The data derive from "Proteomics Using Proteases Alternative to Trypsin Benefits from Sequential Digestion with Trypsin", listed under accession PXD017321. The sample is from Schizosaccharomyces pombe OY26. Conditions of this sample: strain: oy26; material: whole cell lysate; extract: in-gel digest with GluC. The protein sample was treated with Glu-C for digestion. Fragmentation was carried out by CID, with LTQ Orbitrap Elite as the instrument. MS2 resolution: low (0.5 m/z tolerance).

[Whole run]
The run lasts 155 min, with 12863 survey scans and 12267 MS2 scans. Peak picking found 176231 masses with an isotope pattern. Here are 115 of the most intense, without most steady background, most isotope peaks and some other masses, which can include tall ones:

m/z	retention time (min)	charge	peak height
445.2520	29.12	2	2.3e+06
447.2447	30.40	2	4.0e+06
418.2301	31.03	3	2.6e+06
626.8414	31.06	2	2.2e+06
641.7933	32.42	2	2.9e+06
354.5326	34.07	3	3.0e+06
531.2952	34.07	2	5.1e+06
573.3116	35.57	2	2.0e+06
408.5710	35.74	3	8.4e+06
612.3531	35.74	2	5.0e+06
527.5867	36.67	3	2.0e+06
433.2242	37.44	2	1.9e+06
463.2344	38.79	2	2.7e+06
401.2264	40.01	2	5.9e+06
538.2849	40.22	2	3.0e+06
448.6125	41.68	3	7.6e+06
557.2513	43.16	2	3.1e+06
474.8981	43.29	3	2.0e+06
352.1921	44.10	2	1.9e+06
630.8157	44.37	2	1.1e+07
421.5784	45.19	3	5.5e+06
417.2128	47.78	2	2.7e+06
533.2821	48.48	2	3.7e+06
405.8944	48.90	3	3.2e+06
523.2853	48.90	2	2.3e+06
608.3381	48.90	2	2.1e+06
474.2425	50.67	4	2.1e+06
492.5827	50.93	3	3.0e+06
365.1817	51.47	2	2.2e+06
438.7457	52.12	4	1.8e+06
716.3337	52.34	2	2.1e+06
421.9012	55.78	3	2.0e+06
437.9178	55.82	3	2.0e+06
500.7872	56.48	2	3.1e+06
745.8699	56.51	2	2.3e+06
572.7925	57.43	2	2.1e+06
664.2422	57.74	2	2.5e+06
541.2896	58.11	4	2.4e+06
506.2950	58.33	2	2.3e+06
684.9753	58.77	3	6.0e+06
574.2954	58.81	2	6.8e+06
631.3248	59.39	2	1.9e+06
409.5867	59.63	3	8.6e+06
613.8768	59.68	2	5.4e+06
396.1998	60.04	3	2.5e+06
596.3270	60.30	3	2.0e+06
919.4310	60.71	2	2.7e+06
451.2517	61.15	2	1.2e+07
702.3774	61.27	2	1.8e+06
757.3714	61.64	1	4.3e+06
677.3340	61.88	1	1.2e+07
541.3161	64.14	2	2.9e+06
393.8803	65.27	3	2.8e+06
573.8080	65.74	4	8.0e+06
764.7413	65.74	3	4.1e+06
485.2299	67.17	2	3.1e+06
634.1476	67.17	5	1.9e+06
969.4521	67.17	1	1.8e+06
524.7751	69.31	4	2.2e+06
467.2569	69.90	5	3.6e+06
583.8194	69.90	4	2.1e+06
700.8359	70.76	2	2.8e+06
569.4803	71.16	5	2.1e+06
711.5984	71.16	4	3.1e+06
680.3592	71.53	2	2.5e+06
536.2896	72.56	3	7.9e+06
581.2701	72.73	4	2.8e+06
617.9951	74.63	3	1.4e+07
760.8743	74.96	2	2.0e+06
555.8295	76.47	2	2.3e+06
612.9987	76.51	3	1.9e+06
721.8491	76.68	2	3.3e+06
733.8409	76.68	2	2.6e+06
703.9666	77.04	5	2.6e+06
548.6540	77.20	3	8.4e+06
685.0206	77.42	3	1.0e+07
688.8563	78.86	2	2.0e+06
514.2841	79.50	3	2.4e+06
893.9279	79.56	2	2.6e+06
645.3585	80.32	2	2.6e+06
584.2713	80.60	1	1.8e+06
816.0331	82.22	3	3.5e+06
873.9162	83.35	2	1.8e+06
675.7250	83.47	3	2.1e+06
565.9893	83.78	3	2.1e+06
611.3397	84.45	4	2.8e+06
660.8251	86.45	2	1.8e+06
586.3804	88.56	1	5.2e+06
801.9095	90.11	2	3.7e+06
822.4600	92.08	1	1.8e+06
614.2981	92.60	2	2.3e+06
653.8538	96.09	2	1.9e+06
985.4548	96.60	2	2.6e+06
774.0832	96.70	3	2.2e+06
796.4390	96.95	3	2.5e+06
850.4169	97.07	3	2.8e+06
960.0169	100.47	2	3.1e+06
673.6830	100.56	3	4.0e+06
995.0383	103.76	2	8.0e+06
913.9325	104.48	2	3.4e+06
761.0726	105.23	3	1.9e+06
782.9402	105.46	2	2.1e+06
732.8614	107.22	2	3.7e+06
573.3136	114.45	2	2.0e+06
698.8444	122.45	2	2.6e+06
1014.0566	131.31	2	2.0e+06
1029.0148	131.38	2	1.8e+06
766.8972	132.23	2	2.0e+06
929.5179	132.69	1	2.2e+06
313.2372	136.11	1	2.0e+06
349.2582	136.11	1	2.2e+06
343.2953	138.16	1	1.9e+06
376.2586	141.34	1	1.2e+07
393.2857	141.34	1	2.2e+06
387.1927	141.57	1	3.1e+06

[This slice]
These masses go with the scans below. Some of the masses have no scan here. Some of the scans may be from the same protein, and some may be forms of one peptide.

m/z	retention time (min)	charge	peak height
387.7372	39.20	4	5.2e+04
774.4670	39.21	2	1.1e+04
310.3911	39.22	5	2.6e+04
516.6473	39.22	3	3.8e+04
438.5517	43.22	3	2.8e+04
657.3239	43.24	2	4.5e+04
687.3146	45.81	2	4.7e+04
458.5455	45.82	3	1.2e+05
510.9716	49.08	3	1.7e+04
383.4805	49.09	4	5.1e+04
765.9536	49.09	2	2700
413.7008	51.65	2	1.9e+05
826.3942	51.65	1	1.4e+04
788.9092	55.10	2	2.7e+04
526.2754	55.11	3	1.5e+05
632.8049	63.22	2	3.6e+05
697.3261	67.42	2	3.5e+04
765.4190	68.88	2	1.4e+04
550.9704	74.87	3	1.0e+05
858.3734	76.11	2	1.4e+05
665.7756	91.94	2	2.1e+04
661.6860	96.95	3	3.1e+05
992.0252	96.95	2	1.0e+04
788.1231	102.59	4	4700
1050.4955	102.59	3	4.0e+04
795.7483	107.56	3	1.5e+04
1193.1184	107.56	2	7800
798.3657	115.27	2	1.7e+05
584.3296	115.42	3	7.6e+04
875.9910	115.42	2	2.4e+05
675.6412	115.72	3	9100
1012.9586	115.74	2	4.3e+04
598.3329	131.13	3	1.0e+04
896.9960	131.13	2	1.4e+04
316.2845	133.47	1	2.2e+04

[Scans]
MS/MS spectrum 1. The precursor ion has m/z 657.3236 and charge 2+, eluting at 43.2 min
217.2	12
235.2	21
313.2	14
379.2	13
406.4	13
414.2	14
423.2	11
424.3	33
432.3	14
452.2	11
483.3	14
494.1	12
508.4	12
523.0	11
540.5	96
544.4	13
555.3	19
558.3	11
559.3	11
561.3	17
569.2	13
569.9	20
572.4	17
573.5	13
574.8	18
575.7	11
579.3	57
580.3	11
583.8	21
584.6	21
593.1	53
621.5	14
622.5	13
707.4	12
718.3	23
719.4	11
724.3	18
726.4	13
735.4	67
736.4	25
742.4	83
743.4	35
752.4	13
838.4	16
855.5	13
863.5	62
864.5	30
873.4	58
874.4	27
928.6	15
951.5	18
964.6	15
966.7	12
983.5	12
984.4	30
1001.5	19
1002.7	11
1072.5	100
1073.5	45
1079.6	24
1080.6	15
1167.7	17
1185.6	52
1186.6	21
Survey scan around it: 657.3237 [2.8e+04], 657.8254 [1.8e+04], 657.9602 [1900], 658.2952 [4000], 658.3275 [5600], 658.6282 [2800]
Hits:
1) KLAQMYKTDSE, probability 0.99
From: Small ribosomal subunit protein eS24B (rps2402, O59865)
Ions assigned:
235.2 → y2
579.3 → y5
742.4 → y6
873.4 → y7
1001.5 → y8
1072.5 → y9
1185.6 → y10
593.1 → y10²⁺
313.2 → b3
572.4 → b5
735.4 → b6
863.5 → b7
964.6 → b8
1079.6 → b9
540.5 → b9²⁺
561.3 → y5-H2O
983.5 → y8-H2O
984.4 → y8-NH3
424.3 → b4-NH3
555.3 → b5-NH3
718.3 → b6-NH3
544.4 → a5
707.4 → a6
580.3 → y5 iso1
719.4 → b6-NH3 iso1
736.4 → b6 iso1
743.4 → y6 iso1
864.5 → b7 iso1
874.4 → y7 iso1
1073.5 → y9 iso1
1080.6 → b9 iso1
1186.6 → y10 iso1

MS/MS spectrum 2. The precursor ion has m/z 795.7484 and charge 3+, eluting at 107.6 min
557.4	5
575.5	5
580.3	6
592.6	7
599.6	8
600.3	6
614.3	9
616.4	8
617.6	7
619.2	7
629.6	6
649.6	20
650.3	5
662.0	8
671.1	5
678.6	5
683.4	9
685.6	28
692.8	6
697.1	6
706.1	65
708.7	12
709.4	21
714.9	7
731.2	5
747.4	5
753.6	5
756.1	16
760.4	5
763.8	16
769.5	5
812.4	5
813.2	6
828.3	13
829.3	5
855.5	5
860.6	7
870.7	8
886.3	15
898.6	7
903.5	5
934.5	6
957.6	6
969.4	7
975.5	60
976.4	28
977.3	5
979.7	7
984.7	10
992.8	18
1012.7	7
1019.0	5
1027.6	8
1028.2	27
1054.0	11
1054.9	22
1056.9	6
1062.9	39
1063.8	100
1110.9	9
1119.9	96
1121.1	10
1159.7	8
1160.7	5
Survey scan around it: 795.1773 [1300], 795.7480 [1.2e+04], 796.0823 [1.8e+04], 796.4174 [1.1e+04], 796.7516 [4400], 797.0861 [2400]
Hits:
1) AFINGIPNSKAIALDVNDEAALE, probability 0.90
From: Saccharopine dehydrogenase [NADP(+), L-glutamate-forming] (lys9, O59711)
Ions assigned:
975.5 → y9
1159.7 → y11
616.4 → b6
557.4 → b11²⁺
614.3 → b12²⁺
649.6 → b13²⁺
706.1 → b14²⁺
763.8 → b15²⁺
1062.9 → b21²⁺
1119.9 → b22²⁺
1054.0 → b21-H2O²⁺
976.4 → y9 iso1
1160.7 → y11 iso1

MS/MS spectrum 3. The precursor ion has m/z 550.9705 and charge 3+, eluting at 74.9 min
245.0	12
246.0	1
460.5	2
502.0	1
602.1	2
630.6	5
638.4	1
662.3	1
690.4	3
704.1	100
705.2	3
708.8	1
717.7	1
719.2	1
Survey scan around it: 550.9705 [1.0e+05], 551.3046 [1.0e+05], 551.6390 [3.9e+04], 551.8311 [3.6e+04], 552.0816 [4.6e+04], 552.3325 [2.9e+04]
Hits:
1) TIIRGTLRYQGFPE, probability 0.90
From: Saccharopine dehydrogenase [NADP(+), L-glutamate-forming] (lys9, O59711)
Ions assigned:
245.0 → y2
602.1 → b10²⁺
630.6 → b11²⁺
704.1 → b12²⁺

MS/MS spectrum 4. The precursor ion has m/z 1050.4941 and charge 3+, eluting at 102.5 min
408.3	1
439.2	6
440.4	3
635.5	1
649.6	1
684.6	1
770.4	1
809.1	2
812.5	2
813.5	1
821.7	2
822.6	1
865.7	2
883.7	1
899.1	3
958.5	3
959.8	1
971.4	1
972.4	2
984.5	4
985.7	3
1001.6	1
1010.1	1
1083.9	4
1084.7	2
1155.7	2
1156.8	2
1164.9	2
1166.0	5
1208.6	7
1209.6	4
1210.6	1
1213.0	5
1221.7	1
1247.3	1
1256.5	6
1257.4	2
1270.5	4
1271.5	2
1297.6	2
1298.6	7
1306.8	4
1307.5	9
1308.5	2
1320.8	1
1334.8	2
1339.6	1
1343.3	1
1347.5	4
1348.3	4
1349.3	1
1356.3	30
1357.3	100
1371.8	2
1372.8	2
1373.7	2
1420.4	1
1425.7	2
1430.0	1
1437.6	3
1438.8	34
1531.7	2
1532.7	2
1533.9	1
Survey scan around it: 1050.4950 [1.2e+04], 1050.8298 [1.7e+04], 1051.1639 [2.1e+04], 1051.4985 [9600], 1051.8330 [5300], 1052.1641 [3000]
Hits:
1) TAKPYFIYPGYAFVC[Carbamidomethyl]YPNRDSTVYQE, probability 0.90
From: Saccharopine dehydrogenase [NADP(+), L-glutamate-forming] (lys9, O59711)
Ions assigned:
439.2 → y3
1208.6 → y10
1371.8 → y11
984.5 → b8
1306.8 → b22²⁺
1356.3 → b23²⁺
1437.6 → b24²⁺
1297.6 → b22-H2O²⁺
985.7 → b8 iso1
1209.6 → y10 iso1

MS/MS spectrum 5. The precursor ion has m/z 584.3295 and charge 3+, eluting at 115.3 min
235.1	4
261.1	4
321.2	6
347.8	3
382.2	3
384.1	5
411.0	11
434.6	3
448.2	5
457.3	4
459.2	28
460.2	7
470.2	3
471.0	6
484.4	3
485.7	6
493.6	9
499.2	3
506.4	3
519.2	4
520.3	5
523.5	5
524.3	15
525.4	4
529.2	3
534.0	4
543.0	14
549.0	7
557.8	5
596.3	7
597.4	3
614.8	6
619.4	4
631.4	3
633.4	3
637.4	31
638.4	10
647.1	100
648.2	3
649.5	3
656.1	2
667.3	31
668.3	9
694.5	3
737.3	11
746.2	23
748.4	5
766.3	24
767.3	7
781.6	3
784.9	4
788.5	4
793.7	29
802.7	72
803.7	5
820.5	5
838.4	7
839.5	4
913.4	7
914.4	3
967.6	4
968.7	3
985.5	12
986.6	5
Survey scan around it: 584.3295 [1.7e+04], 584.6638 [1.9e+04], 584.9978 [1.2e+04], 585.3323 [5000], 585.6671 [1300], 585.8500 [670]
Hits:
1) PSILLLGSGFVAHPTLE, probability 0.99
From: Saccharopine dehydrogenase [NADP(+), L-glutamate-forming] (lys9, O59711)
Ions assigned:
261.1 → y2
459.2 → y4
596.3 → y5
667.3 → y6
766.3 → y7
913.4 → y8
457.3 → y8²⁺
485.7 → y9²⁺
557.8 → y11²⁺
524.3 → b5
637.4 → b6
694.5 → b7
781.6 → b8
838.4 → b9
985.5 → b10
493.6 → b10²⁺
543.0 → b11²⁺
647.1 → b13²⁺
746.2 → b15²⁺
802.7 → b16²⁺
748.4 → y7-H2O
506.4 → b5-H2O
619.4 → b6-H2O
820.5 → b9-H2O
411.0 → b9-H2O²⁺
967.6 → b10-H2O
793.7 → b16-H2O²⁺
460.2 → y4 iso1
525.4 → b5 iso1
597.4 → y5 iso1
638.4 → b6 iso1
668.3 → y6 iso1
767.3 → y7 iso1
839.5 → b9 iso1
914.4 → y8 iso1
968.7 → b10-H2O iso1
986.6 → b10 iso1

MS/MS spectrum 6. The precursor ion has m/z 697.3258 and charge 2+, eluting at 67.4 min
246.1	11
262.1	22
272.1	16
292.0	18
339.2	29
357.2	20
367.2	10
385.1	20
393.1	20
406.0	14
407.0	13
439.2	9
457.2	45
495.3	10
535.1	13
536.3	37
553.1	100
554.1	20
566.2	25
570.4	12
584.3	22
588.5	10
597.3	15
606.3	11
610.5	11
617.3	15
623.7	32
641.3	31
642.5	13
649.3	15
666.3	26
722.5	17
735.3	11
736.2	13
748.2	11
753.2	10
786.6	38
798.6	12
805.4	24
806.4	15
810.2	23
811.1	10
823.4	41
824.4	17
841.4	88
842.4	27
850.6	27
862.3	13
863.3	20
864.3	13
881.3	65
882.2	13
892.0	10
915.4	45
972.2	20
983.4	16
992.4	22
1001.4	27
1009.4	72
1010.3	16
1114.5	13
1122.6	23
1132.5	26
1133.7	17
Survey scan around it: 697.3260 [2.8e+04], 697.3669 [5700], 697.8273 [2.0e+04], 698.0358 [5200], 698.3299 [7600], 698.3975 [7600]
Hits:
1) EAAIKAGSIC[Carbamidomethyl]MNE, probability 0.99
From: Saccharopine dehydrogenase [NADP(+), L-glutamate-forming] (lys9, O59711)
Ions assigned:
262.1 → y2
393.1 → y3
553.1 → y4
666.3 → y5
753.2 → y6
810.2 → y7
881.3 → y8
1009.4 → y9
1122.6 → y10
597.3 → y11²⁺
272.1 → b3
385.1 → b4
584.3 → b6
641.3 → b7
841.4 → b9
1001.4 → b10
1132.5 → b11
535.1 → y4-H2O
736.2 → y6-NH3
863.3 → y8-H2O
992.4 → y9-NH3
367.2 → b4-H2O
495.3 → b5-H2O
566.2 → b6-H2O
823.4 → b9-H2O
983.4 → b10-H2O
1114.5 → b11-H2O
357.2 → a4
623.7 → b12²⁺ or y12-H2O²⁺
554.1 → y4 iso1
642.5 → b7 iso1
811.1 → y7 iso1
842.4 → b9 iso1
882.2 → y8 iso1
1010.3 → y9 iso1
1133.7 → b11 iso1

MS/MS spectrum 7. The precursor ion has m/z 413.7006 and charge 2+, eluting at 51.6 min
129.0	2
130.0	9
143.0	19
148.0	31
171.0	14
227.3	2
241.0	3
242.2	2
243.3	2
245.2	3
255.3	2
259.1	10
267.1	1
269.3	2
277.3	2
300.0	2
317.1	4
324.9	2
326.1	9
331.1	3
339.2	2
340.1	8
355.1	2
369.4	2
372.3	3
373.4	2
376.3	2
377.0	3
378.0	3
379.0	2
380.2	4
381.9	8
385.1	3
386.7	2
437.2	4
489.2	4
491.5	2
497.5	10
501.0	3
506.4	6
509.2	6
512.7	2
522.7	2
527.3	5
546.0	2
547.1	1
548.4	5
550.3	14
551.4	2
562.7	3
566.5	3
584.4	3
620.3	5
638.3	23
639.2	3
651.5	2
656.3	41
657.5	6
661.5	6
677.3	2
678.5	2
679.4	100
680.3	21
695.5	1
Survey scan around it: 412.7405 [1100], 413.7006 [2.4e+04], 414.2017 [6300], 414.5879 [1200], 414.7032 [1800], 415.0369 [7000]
Hits:
1) GLEHLEE, probability 0.90
From: Ribonucleoside-diphosphate reductase small chain (suc22, P36603)
Ions assigned:
148.0 → y1
527.3 → y4
656.3 → y5
385.1 → y6²⁺
171.0 → b2
437.2 → b4
550.3 → b5
679.4 → b6
340.1 → b6²⁺
130.0 → y1-H2O
259.1 → y2-H2O
372.3 → y3-H2O
509.2 → y4-H2O
638.3 → y5-H2O
143.0 → a2
551.4 → b5 iso1
639.2 → y5-H2O iso1
657.5 → y5 iso1
680.3 → b6 iso1

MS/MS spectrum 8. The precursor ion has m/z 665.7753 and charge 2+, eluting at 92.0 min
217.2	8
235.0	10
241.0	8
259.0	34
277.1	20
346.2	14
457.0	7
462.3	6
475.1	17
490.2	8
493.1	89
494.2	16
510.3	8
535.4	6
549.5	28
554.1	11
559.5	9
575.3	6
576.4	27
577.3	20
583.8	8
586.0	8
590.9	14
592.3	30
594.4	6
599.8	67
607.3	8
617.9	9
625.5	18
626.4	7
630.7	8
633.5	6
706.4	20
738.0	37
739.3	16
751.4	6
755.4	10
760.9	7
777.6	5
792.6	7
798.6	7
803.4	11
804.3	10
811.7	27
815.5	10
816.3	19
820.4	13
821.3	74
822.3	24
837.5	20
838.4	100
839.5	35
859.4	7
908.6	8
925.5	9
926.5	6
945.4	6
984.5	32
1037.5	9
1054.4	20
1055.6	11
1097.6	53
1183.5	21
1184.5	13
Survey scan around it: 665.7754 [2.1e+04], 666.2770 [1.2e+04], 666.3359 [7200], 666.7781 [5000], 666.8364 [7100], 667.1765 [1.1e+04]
Hits:
1) TFNFDNVSEEE, probability 0.99
From: Ribonucleoside-diphosphate reductase small chain (suc22, P36603)
Ions assigned:
277.1 → y2
493.1 → y4
592.3 → y5
706.4 → y6
821.3 → y7
510.3 → b4
739.3 → b6
838.4 → b7
925.5 → b8
1054.4 → b9
1183.5 → b10
346.2 → b3-NH3
607.3 → b5-H2O
820.4 → b7-H2O
494.2 → y4 iso1
822.3 → y7 iso1
839.5 → b7 iso1
926.5 → b8 iso1
1055.6 → b9 iso1
1184.5 → b10 iso1

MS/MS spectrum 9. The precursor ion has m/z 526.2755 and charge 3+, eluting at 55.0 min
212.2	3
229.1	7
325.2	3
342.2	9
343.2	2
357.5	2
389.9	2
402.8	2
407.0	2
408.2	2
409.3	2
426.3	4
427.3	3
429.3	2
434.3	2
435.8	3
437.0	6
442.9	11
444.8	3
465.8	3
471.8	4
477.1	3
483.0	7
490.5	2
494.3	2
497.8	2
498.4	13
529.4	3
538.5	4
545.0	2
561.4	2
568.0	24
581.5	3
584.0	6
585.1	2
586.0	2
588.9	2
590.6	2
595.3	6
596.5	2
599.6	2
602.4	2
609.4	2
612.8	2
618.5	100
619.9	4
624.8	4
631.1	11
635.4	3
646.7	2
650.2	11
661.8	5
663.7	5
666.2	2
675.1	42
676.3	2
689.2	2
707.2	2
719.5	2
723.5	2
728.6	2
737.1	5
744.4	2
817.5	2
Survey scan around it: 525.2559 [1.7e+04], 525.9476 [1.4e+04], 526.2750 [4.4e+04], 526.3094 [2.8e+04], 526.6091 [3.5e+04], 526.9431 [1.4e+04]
Hits:
1) NNITVAC[Carbamidomethyl]RTLSKAE, probability 0.90
From: Saccharopine dehydrogenase [NADP(+), L-glutamate-forming] (lys9, O59711)
Ions assigned:
434.3 → y4
402.8 → y7²⁺
568.0 → y10²⁺
618.5 → y11²⁺
675.1 → y12²⁺
229.1 → b2
342.2 → b3
442.9 → b4
529.4 → y5-H2O
631.1 → y6-NH3
595.3 → b6-H2O

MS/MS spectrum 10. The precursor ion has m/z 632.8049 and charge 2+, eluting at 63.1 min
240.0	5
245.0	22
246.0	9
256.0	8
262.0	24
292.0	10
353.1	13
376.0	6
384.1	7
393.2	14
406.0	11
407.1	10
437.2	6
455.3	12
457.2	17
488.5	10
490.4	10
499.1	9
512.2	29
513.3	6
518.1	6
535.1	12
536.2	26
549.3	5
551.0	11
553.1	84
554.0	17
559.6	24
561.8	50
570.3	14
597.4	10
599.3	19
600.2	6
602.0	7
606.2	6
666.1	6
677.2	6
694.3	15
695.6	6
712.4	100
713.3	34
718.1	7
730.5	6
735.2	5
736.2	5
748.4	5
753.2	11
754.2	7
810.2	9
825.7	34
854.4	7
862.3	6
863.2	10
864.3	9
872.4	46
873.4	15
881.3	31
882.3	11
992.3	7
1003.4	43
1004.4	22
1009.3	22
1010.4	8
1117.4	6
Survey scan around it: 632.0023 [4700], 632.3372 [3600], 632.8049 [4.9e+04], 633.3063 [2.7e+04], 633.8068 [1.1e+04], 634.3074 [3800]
Relative to scan 6, this peptide measures about 129.04 Da lighter. The peaks in common include scan 6's y3, y4, y5, y6, y7, y8, y9 and y11²⁺. Moved by the same mass: that scan's b4 to 256.0 (b3 here), b6 to 455.3 (b5 here), b7 to 512.2 (b6 here), b9 to 712.4 (b8 here), b10 to 872.4 (b9 here).
Hits:
1) AAIKAGSIC[Carbamidomethyl]MNE, probability 0.99
From: Saccharopine dehydrogenase [NADP(+), L-glutamate-forming] (lys9, O59711)
Ions assigned:
262.0 → y2
393.2 → y3
553.1 → y4
666.1 → y5
753.2 → y6
810.2 → y7
881.3 → y8
1009.3 → y9
561.8 → y10²⁺
597.4 → y11²⁺
256.0 → b3
384.1 → b4
455.3 → b5
512.2 → b6
599.3 → b7
712.4 → b8
872.4 → b9
1003.4 → b10
1117.4 → b11
245.0 → y2-NH3
376.0 → y3-NH3
535.1 → y4-H2O
536.2 → y4-NH3
735.2 → y6-H2O
992.3 → y9-NH3
437.2 → b5-H2O
694.3 → b8-H2O
854.4 → b9-H2O
513.3 → b6 iso1
554.0 → y4 iso1
600.2 → b7 iso1
713.3 → b8 iso1
754.2 → y6 iso1
873.4 → b9 iso1
882.3 → y8 iso1
1004.4 → b10 iso1
1010.4 → y9 iso1

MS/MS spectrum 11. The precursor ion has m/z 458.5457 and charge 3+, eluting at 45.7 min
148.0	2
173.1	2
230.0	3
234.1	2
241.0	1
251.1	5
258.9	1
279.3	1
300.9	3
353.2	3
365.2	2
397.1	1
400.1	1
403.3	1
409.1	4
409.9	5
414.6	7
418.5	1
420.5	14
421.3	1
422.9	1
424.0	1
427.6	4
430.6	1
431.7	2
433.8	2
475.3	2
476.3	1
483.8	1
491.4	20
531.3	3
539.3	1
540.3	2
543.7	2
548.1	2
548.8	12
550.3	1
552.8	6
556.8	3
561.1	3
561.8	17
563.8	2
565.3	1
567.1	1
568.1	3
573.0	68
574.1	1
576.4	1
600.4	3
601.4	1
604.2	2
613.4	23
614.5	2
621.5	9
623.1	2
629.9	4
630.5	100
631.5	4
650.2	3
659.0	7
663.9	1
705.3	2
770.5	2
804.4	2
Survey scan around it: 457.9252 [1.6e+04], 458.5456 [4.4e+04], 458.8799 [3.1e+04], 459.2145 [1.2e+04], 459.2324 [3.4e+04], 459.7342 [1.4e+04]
Hits:
1) GGDYYLGKKEDE, probability 0.99
From: Ribonucleoside-diphosphate reductase small chain (suc22, P36603)
Ions assigned:
148.0 → y1
705.3 → y6
353.2 → y6²⁺
491.4 → y8²⁺
573.0 → y9²⁺
630.5 → y10²⁺
420.5 → y10³⁺
659.0 → y11²⁺
230.0 → b3
621.5 → y10-H2O²⁺

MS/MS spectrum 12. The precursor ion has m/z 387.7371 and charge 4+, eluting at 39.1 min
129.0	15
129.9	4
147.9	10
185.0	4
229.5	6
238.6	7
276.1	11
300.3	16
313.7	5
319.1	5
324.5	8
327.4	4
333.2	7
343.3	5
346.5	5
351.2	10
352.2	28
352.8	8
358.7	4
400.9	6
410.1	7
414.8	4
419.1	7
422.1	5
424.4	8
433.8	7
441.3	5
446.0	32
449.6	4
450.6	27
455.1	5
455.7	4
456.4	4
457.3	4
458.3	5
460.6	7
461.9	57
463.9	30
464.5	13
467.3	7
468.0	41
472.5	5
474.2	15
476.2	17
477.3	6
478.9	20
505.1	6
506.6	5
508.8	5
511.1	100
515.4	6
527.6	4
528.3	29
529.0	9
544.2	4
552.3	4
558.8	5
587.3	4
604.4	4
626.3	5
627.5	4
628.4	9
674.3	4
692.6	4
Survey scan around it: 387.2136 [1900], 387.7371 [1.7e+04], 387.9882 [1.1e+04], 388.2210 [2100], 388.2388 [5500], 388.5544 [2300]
Hits:
1) QGVRKIYVKSIKE, probability 0.99
From: Ribonucleoside-diphosphate reductase small chain (suc22, P36603)
Ions assigned:
147.9 → y1
276.1 → y2
476.2 → y4
604.4 → y5
352.2 → y6²⁺
474.2 → y12³⁺
441.3 → b4
468.0 → b12³⁺
463.9 → b8-H2O²⁺
528.3 → b9-NH3²⁺ or b9-H2O²⁺
477.3 → y4 iso1

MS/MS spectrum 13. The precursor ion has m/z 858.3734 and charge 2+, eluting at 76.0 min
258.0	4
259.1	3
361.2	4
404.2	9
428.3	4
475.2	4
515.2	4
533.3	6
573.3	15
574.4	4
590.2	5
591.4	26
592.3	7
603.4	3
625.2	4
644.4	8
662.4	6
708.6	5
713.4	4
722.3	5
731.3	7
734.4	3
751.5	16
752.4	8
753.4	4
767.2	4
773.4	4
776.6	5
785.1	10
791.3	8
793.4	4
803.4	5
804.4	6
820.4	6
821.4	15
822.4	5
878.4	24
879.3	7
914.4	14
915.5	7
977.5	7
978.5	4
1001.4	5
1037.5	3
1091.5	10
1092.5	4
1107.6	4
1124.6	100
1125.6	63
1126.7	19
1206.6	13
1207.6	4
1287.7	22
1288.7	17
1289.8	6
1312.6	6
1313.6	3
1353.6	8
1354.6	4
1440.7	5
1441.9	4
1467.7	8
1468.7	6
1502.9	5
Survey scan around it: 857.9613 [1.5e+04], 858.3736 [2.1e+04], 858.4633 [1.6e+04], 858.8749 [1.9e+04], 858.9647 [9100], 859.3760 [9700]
Against scan 8, this peptide measures about 385.20 Da heavier. Shifted by that mass: scan 8's y2 to 662.4 (y5 here), y4 to 878.4 (y7 here), y5 to 977.5 (y8 here), y6 to 1091.5 (y9 here), y7 to 1206.6 (y10 here).
Hits:
1) TFNFDNVSEEEKQE, probability 0.99
From: Ribonucleoside-diphosphate reductase small chain (suc22, P36603)
Ions assigned:
404.2 → y3
533.3 → y4
662.4 → y5
791.3 → y6
878.4 → y7
977.5 → y8
1091.5 → y9
1206.6 → y10
1353.6 → y11
1467.7 → y12
734.4 → y12²⁺
625.2 → b5
1312.6 → b11
1440.7 → b12
785.1 → b13²⁺
515.2 → y4-H2O
644.4 → y5-H2O
773.4 → y6-H2O
722.3 → b6-NH3
820.4 → b7-H2O
821.4 → b7-NH3
1037.5 → b9-NH3
822.4 → b7-NH3 iso1
879.3 → y7 iso1
978.5 → y8 iso1
1092.5 → y9 iso1
1207.6 → y10 iso1
1313.6 → b11 iso1
1354.6 → y11 iso1
1441.9 → b12 iso1
1468.7 → y12 iso1

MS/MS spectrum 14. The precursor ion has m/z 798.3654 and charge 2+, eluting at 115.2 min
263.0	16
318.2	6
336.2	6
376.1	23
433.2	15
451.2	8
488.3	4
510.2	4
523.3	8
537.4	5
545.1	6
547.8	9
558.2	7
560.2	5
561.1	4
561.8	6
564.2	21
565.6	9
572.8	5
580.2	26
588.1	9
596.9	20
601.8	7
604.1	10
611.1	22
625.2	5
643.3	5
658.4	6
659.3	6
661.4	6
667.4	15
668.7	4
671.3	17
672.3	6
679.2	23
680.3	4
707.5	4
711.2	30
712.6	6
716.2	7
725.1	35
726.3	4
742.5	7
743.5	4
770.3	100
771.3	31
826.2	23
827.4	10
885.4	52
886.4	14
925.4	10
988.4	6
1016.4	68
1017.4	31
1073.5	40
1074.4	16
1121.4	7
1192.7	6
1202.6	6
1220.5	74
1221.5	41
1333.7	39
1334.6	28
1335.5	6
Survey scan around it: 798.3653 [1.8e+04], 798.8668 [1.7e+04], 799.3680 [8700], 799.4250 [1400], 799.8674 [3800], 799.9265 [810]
Hits:
1) FIHC[Carbamidomethyl]LVDMGFLDE, probability 0.99
From: Saccharopine dehydrogenase [NADP(+), L-glutamate-forming] (lys9, O59711)
Ions assigned:
263.0 → y2
376.1 → y3
523.3 → y4
580.2 → y5
711.2 → y6
826.2 → y7
925.4 → y8
558.2 → b4
671.3 → b5
770.3 → b6
885.4 → b7
1016.4 → b8
1073.5 → b9
1220.5 → b10
1333.7 → b11
667.4 → b11²⁺
1202.6 → b10-H2O
643.3 → a5
988.4 → a8
725.1 → y12²⁺ or b12²⁺
672.3 → b5 iso1
771.3 → b6 iso1
827.4 → y7 iso1
886.4 → b7 iso1
1017.4 → b8 iso1
1074.4 → b9 iso1
1221.5 → b10 iso1
1334.6 → b11 iso1

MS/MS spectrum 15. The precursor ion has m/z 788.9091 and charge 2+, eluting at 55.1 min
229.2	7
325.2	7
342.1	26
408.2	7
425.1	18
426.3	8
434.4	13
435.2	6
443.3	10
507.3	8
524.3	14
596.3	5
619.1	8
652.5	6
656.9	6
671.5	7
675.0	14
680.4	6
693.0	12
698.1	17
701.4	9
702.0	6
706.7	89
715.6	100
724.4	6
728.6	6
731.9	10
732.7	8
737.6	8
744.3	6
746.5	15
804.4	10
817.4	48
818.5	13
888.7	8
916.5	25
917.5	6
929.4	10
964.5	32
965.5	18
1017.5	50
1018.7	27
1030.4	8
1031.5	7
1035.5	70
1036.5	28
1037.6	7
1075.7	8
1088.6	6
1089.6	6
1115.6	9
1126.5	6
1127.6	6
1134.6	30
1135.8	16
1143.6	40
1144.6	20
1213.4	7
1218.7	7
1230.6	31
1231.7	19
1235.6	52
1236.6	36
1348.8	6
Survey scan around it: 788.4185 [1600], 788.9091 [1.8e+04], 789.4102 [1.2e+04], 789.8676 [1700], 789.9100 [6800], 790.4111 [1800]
The same neutral mass as scan 9, at another charge and at about the same time. Shared peaks include scan 9's b2, b3, b4, y4 and y12²⁺.
Hits:
1) NNITVAC[Carbamidomethyl]RTLSKAE, probability 0.99
From: Saccharopine dehydrogenase [NADP(+), L-glutamate-forming] (lys9, O59711)
Ions assigned:
434.4 → y4
804.4 → y7
964.5 → y8
1035.5 → y9
1134.6 → y10
1235.6 → y11
1348.8 → y12
675.0 → y12²⁺
731.9 → y13²⁺
229.2 → b2
342.1 → b3
443.3 → b4
929.4 → b8
1030.4 → b9
1143.6 → b10
1230.6 → b11
715.6 → b13²⁺
1218.7 → y11-NH3
325.2 → b3-NH3
425.1 → b4-H2O
524.3 → b5-H2O
596.3 → b6-NH3
1126.5 → b10-NH3
1115.6 → a10
965.5 → y8 iso1
1036.5 → y9 iso1
1135.8 → y10 iso1
1144.6 → b10 iso1
1231.7 → b11 iso1
1236.6 → y11 iso1

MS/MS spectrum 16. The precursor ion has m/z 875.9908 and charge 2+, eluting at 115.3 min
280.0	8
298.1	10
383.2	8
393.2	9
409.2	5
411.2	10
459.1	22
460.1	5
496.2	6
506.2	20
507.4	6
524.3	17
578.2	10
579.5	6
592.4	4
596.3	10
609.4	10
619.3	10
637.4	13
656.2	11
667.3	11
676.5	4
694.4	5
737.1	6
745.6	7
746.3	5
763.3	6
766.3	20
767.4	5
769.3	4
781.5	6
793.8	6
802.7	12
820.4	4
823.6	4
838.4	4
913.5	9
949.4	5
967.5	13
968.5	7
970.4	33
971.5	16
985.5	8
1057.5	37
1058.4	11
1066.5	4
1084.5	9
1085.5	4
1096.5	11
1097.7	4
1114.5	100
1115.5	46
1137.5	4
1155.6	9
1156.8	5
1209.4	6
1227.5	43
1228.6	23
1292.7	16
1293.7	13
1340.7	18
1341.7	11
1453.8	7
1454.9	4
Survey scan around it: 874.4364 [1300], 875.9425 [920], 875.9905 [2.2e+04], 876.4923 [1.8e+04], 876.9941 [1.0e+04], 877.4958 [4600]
Same neutral mass as scan 5, in a different charge state and at about the same time. The peaks in common include that scan's b9, b10, b16²⁺, y4, y5, y6, y7 and y8.
Hits:
1) PSILLLGSGFVAHPTLE, probability 0.99
From: Saccharopine dehydrogenase [NADP(+), L-glutamate-forming] (lys9, O59711)
Ions assigned:
459.1 → y4
596.3 → y5
667.3 → y6
766.3 → y7
913.5 → y8
970.4 → y9
1057.5 → y10
1114.5 → y11
1227.5 → y12
1340.7 → y13
1453.8 → y14
298.1 → b3
411.2 → b4
524.3 → b5
637.4 → b6
694.4 → b7
781.5 → b8
838.4 → b9
985.5 → b10
1084.5 → b11
1155.6 → b12
1292.7 → b13
802.7 → b16²⁺
578.2 → y5-H2O
1096.5 → y11-H2O
280.0 → b3-H2O
393.2 → b4-H2O
506.2 → b5-H2O
619.3 → b6-H2O
676.5 → b7-H2O
763.3 → b8-H2O
820.4 → b9-H2O
967.5 → b10-H2O
1066.5 → b11-H2O
1137.5 → b12-H2O
383.2 → a4
496.2 → a5
609.4 → a6
460.1 → y4 iso1
507.4 → b5-H2O iso1
767.4 → y7 iso1
971.5 → y9 iso1
1058.4 → y10 iso1
1085.5 → b11 iso1
1115.5 → y11 iso1
1156.8 → b12 iso1
1228.6 → y12 iso1
1293.7 → b13 iso1
1341.7 → y13 iso1
1454.9 → y14 iso1

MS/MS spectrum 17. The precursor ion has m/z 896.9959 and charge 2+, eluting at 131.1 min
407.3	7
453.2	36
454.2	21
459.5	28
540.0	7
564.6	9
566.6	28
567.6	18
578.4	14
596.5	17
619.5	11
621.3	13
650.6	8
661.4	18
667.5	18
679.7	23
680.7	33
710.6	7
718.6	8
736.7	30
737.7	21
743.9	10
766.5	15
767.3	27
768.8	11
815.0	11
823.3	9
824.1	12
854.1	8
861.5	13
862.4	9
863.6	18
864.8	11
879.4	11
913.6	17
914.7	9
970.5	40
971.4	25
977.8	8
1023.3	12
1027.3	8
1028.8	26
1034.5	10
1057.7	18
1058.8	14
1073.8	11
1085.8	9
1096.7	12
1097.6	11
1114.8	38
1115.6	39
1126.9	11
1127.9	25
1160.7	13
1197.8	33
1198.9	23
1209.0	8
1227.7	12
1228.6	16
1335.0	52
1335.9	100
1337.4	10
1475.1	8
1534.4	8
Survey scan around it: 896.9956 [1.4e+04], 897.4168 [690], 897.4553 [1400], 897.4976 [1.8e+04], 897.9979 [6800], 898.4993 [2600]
Against scan 16, this peptide measures about 42.01 Da heavier. The peaks in common include scan 16's y5, y6, y7, y8, y9, y10, y11 and y12. Moved by the same mass: that scan's b4 to 453.2, b5 to 566.6, b6 to 679.7, b7 to 736.7, b11 to 1126.9.
Hits:
1) [Acetyl]-PSILLLGSGFVAHPTLE, probability 0.99
From: Saccharopine dehydrogenase [NADP(+), L-glutamate-forming] (lys9, O59711)
Ions assigned:
459.5 → y4
596.5 → y5
667.5 → y6
766.5 → y7
913.6 → y8
970.5 → y9
1057.7 → y10
1114.8 → y11
1227.7 → y12
453.2 → b4
566.6 → b5
679.7 → b6
736.7 → b7
1126.9 → b11
1197.8 → b12
1335.0 → b13
767.3 → b15²⁺
578.4 → y5-H2O
650.6 → y6-NH3
1096.7 → y11-H2O
718.6 → b7-H2O
914.7 → y8 iso1
971.4 → y9 iso1
1058.8 → y10 iso1
1097.6 → y11-H2O iso1
1198.9 → b12 iso1

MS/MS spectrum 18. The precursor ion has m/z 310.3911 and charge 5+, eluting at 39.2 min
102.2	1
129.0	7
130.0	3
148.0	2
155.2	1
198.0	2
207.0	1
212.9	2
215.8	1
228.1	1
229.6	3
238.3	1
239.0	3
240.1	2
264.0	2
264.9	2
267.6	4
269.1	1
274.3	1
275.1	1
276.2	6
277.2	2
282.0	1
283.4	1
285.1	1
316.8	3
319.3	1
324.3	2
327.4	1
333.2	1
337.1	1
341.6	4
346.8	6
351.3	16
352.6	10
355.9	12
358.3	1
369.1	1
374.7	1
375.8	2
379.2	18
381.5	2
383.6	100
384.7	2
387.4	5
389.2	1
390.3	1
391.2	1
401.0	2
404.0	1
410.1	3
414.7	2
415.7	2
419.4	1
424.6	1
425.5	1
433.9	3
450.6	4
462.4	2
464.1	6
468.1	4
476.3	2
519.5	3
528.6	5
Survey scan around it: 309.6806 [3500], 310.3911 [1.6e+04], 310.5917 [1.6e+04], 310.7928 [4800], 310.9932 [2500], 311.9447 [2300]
Same neutral mass as scan 12, at another charge and at about the same time. The peaks in common include that scan's y1, y2, y4 and y6²⁺.
Hits:
1) QGVRKIYVKSIKE, probability 0.99
From: Ribonucleoside-diphosphate reductase small chain (suc22, P36603)
Ions assigned:
148.0 → y1
276.2 → y2
476.3 → y4
352.6 → y6²⁺
433.9 → y7²⁺

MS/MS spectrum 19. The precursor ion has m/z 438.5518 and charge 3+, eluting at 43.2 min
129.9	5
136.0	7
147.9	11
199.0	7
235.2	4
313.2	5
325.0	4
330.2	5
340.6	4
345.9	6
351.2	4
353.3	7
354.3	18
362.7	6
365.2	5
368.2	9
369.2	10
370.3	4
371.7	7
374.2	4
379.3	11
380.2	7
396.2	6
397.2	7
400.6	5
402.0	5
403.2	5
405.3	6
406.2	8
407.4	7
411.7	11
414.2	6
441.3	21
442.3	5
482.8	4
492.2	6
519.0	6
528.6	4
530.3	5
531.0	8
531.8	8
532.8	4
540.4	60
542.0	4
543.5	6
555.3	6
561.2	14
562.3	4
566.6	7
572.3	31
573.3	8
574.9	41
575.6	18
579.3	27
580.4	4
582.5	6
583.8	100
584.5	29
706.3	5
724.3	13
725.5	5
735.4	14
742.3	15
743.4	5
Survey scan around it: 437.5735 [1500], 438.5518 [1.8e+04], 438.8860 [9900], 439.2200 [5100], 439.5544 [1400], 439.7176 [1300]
The same neutral mass as scan 1, at another charge and at about the same time. Shared peaks include scan 1's b3, b5, b6, b9²⁺, y5 and y6.
Hits:
1) KLAQMYKTDSE, probability 0.99
From: Small ribosomal subunit protein eS24B (rps2402, O59865)
Ions assigned:
147.9 → y1
579.3 → y5
742.3 → y6
371.7 → y6²⁺
313.2 → b3
441.3 → b4
572.3 → b5
735.4 → b6
368.2 → b6²⁺
482.8 → b8²⁺
540.4 → b9²⁺
583.8 → b10²⁺
561.2 → y5-H2O
724.3 → y6-H2O
574.9 → b10-H2O²⁺
136.0 → imm Y
442.3 → b4 iso1
573.3 → b5 iso1
580.4 → y5 iso1
725.5 → y6-H2O iso1
743.4 → y6 iso1

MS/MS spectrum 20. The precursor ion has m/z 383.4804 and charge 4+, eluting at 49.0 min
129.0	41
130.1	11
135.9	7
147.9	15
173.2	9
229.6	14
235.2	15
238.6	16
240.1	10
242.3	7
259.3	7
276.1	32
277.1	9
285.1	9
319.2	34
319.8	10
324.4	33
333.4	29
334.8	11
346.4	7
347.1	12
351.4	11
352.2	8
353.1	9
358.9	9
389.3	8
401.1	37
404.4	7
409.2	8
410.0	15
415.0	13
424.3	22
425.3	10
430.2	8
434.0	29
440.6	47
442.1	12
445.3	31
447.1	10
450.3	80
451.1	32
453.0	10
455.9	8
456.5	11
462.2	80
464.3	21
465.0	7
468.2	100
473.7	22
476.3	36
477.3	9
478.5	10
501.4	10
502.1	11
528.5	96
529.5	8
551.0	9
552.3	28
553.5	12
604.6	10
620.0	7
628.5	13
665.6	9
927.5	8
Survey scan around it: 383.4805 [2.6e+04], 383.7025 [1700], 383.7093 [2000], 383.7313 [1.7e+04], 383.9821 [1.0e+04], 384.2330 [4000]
Against scan 18, the neutral mass is about 17.03 Da lighter. The peaks in common include that scan's y1, y2, y4 and y7²⁺.
Hits:
1) [Gln->pyro-Glu]-QGVRKIYVKSIKE, probability 0.99
From: Ribonucleoside-diphosphate reductase small chain (suc22, P36603)
Ions assigned:
147.9 → y1
276.1 → y2
389.3 → y3
476.3 → y4
238.6 → y4²⁺
434.0 → y7²⁺
424.3 → b4
552.3 → b5
333.4 → b6²⁺
415.0 → b7²⁺
927.5 → b8
464.3 → b8²⁺
528.5 → b9²⁺
628.5 → b11²⁺
462.2 → b12³⁺
259.3 → y2-NH3
324.4 → b6-H2O²⁺
240.1 → a3
135.9 → imm Y
477.3 → y4 iso1
553.5 → b5 iso1

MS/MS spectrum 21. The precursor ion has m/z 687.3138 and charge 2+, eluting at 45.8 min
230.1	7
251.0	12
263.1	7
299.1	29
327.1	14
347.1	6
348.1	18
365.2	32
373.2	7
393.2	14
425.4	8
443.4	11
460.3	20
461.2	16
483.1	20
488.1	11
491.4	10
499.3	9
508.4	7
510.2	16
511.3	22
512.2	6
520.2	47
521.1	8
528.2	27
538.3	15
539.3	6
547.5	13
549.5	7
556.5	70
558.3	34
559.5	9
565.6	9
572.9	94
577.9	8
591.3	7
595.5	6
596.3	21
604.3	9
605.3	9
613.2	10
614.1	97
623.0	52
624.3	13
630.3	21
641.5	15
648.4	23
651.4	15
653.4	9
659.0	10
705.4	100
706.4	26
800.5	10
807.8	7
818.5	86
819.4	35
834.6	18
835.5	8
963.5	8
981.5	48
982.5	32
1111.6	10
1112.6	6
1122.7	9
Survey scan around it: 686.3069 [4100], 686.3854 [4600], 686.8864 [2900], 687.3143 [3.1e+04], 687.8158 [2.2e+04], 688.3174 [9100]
The same neutral mass as scan 11, in a different charge state and at about the same time. Recurring here: that scan's b3, y6, y8²⁺, y9²⁺ and y11²⁺.
Hits:
1) GGDYYLGKKEDE, probability 0.99
From: Ribonucleoside-diphosphate reductase small chain (suc22, P36603)
Ions assigned:
263.1 → y2
520.2 → y4
648.4 → y5
705.4 → y6
818.5 → y7
981.5 → y8
491.4 → y8²⁺
572.9 → y9²⁺
659.0 → y11²⁺
230.1 → b3
393.2 → b4
1111.6 → b10
556.5 → b10²⁺
963.5 → y8-H2O
538.3 → b5-H2O
651.4 → b6-H2O
365.2 → a4
528.2 → a5
630.3 → y5-H2O or y10²⁺
521.1 → y4 iso1
539.3 → b5-H2O iso1
706.4 → y6 iso1
819.4 → y7 iso1
1112.6 → b10 iso1

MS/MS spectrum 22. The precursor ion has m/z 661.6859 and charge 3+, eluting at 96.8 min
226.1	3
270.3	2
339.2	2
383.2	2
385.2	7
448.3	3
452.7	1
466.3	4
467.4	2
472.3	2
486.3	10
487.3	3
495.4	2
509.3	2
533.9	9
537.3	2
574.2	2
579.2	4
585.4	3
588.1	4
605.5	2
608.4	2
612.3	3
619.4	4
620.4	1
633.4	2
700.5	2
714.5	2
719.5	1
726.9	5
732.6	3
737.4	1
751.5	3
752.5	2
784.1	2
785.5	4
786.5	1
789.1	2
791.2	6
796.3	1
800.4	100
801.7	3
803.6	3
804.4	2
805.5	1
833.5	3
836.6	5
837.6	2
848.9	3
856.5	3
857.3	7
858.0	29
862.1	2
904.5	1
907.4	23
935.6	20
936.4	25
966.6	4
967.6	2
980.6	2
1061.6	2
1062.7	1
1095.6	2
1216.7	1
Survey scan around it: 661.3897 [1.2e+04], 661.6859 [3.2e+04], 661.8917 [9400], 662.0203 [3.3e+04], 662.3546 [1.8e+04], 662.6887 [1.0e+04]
Hits:
1) IGVDPGIDHLYAIKTIEE, probability 0.99
From: Saccharopine dehydrogenase [NADP(+), L-glutamate-forming] (lys9, O59711)
Ions assigned:
619.4 → y5
732.6 → y6
803.6 → y7
966.6 → y8
1216.7 → y10
751.5 → y13²⁺
800.4 → y14²⁺
533.9 → y14³⁺
907.4 → y16²⁺
935.6 → y17²⁺
385.2 → b4
904.5 → b9
509.3 → b10²⁺
785.5 → y7-H2O
620.4 → y5 iso1
786.5 → y7-H2O iso1
804.4 → y7 iso1
967.6 → y8 iso1

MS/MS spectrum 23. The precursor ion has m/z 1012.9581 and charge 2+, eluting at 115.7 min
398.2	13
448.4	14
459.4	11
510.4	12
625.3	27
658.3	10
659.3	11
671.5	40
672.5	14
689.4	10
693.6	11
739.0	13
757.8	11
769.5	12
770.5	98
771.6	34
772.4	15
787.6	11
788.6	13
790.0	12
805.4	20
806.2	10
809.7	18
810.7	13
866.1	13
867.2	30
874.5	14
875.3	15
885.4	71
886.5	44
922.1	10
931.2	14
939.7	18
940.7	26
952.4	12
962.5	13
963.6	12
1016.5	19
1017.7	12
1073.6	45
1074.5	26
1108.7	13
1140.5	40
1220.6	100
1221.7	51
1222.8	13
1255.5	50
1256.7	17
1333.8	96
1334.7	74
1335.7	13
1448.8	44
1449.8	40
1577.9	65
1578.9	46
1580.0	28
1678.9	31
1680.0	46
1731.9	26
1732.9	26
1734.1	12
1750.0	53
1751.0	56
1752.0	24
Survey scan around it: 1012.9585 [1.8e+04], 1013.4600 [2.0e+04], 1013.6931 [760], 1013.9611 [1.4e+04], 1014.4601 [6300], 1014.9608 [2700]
Against scan 14, this peptide measures about 429.19 Da heavier. Recurring here: that scan's b5, b6, b7, b8, b9, b10 and b11. Shifted by that mass: scan 14's y3 to 805.4 (y7 here), y4 to 952.4 (y8 here), y6 to 1140.5 (y10 here), y7 to 1255.5 (y11 here).
Hits:
1) FIHC[Carbamidomethyl]LVDMGFLDETAQE, probability 0.99
From: Saccharopine dehydrogenase [NADP(+), L-glutamate-forming] (lys9, O59711)
Ions assigned:
448.4 → y4
805.4 → y7
952.4 → y8
1140.5 → y10
1255.5 → y11
398.2 → b3
671.5 → b5
770.5 → b6
885.4 → b7
1016.5 → b8
1073.6 → b9
1220.6 → b10
1333.8 → b11
1448.8 → b12
1577.9 → b13
1678.9 → b14
1750.0 → b15
1731.9 → b15-H2O
939.7 → y16²⁺ or b16²⁺
672.5 → b5 iso1
771.6 → b6 iso1
806.2 → y7 iso1
886.5 → b7 iso1
1074.5 → b9 iso1
1221.7 → b10 iso1
1334.7 → b11 iso1
1449.8 → b12 iso1
1578.9 → b13 iso1
1732.9 → b15-H2O iso1
1751.0 → b15 iso1

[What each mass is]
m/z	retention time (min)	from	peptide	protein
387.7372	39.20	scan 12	QGVRKIYVKSIKE	suc22
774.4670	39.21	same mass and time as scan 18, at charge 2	QGVRKIYVKSIKE	suc22
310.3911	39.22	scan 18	QGVRKIYVKSIKE	suc22
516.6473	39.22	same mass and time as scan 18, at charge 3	QGVRKIYVKSIKE	suc22
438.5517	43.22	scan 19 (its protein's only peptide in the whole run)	KLAQMYKTDSE	rps2402 (rests on one peptide)
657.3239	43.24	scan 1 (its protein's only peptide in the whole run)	KLAQMYKTDSE	rps2402 (rests on one peptide)
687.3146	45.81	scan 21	GGDYYLGKKEDE	suc22
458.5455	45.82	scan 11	GGDYYLGKKEDE	suc22
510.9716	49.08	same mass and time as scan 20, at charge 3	[Gln->pyro-Glu]-QGVRKIYVKSIKE	suc22
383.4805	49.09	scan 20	[Gln->pyro-Glu]-QGVRKIYVKSIKE	suc22
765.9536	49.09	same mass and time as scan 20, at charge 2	[Gln->pyro-Glu]-QGVRKIYVKSIKE	suc22
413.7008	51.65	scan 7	GLEHLEE	suc22
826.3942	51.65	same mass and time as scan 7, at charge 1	GLEHLEE	suc22
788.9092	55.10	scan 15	NNITVAC[Carbamidomethyl]RTLSKAE	lys9
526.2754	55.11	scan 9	NNITVAC[Carbamidomethyl]RTLSKAE	lys9
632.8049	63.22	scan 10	AAIKAGSIC[Carbamidomethyl]MNE	lys9
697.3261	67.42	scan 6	EAAIKAGSIC[Carbamidomethyl]MNE	lys9
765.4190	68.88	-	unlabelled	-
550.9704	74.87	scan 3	TIIRGTLRYQGFPE	lys9
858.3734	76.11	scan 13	TFNFDNVSEEEKQE	suc22
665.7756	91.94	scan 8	TFNFDNVSEEE	suc22
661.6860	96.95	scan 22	IGVDPGIDHLYAIKTIEE	lys9
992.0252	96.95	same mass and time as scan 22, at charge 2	IGVDPGIDHLYAIKTIEE	lys9
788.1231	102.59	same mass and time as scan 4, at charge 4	TAKPYFIYPGYAFVC[Carbamidomethyl]YPNRDSTVYQE	lys9
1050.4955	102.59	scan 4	TAKPYFIYPGYAFVC[Carbamidomethyl]YPNRDSTVYQE	lys9
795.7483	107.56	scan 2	AFINGIPNSKAIALDVNDEAALE	lys9
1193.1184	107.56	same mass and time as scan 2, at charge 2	AFINGIPNSKAIALDVNDEAALE	lys9
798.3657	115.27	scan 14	FIHC[Carbamidomethyl]LVDMGFLDE	lys9
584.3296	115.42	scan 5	PSILLLGSGFVAHPTLE	lys9
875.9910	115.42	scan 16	PSILLLGSGFVAHPTLE	lys9
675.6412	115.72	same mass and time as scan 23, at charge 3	FIHC[Carbamidomethyl]LVDMGFLDETAQE	lys9
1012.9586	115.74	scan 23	FIHC[Carbamidomethyl]LVDMGFLDETAQE	lys9
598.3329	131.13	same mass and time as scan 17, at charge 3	[Acetyl]-PSILLLGSGFVAHPTLE	lys9
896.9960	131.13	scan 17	[Acetyl]-PSILLLGSGFVAHPTLE	lys9
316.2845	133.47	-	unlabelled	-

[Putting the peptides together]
- Scans 2, 3, 4, 5, 6, 9, 10, 14, 15, 16, 17, 22 and 23: 10 peptides of Saccharopine dehydrogenase [NADP(+), L-glutamate-forming] (lys9, O59711). These scans cover residues 2-18, 26-62, 109-139, 205-230 and 239-269 of its 450 residues.
- Scans 7, 8, 11, 12, 13, 18, 20 and 21: 5 peptides of Ribonucleoside-diphosphate reductase small chain (suc22, P36603). These scans cover residues 2-8 and 25-63 of its 391 residues.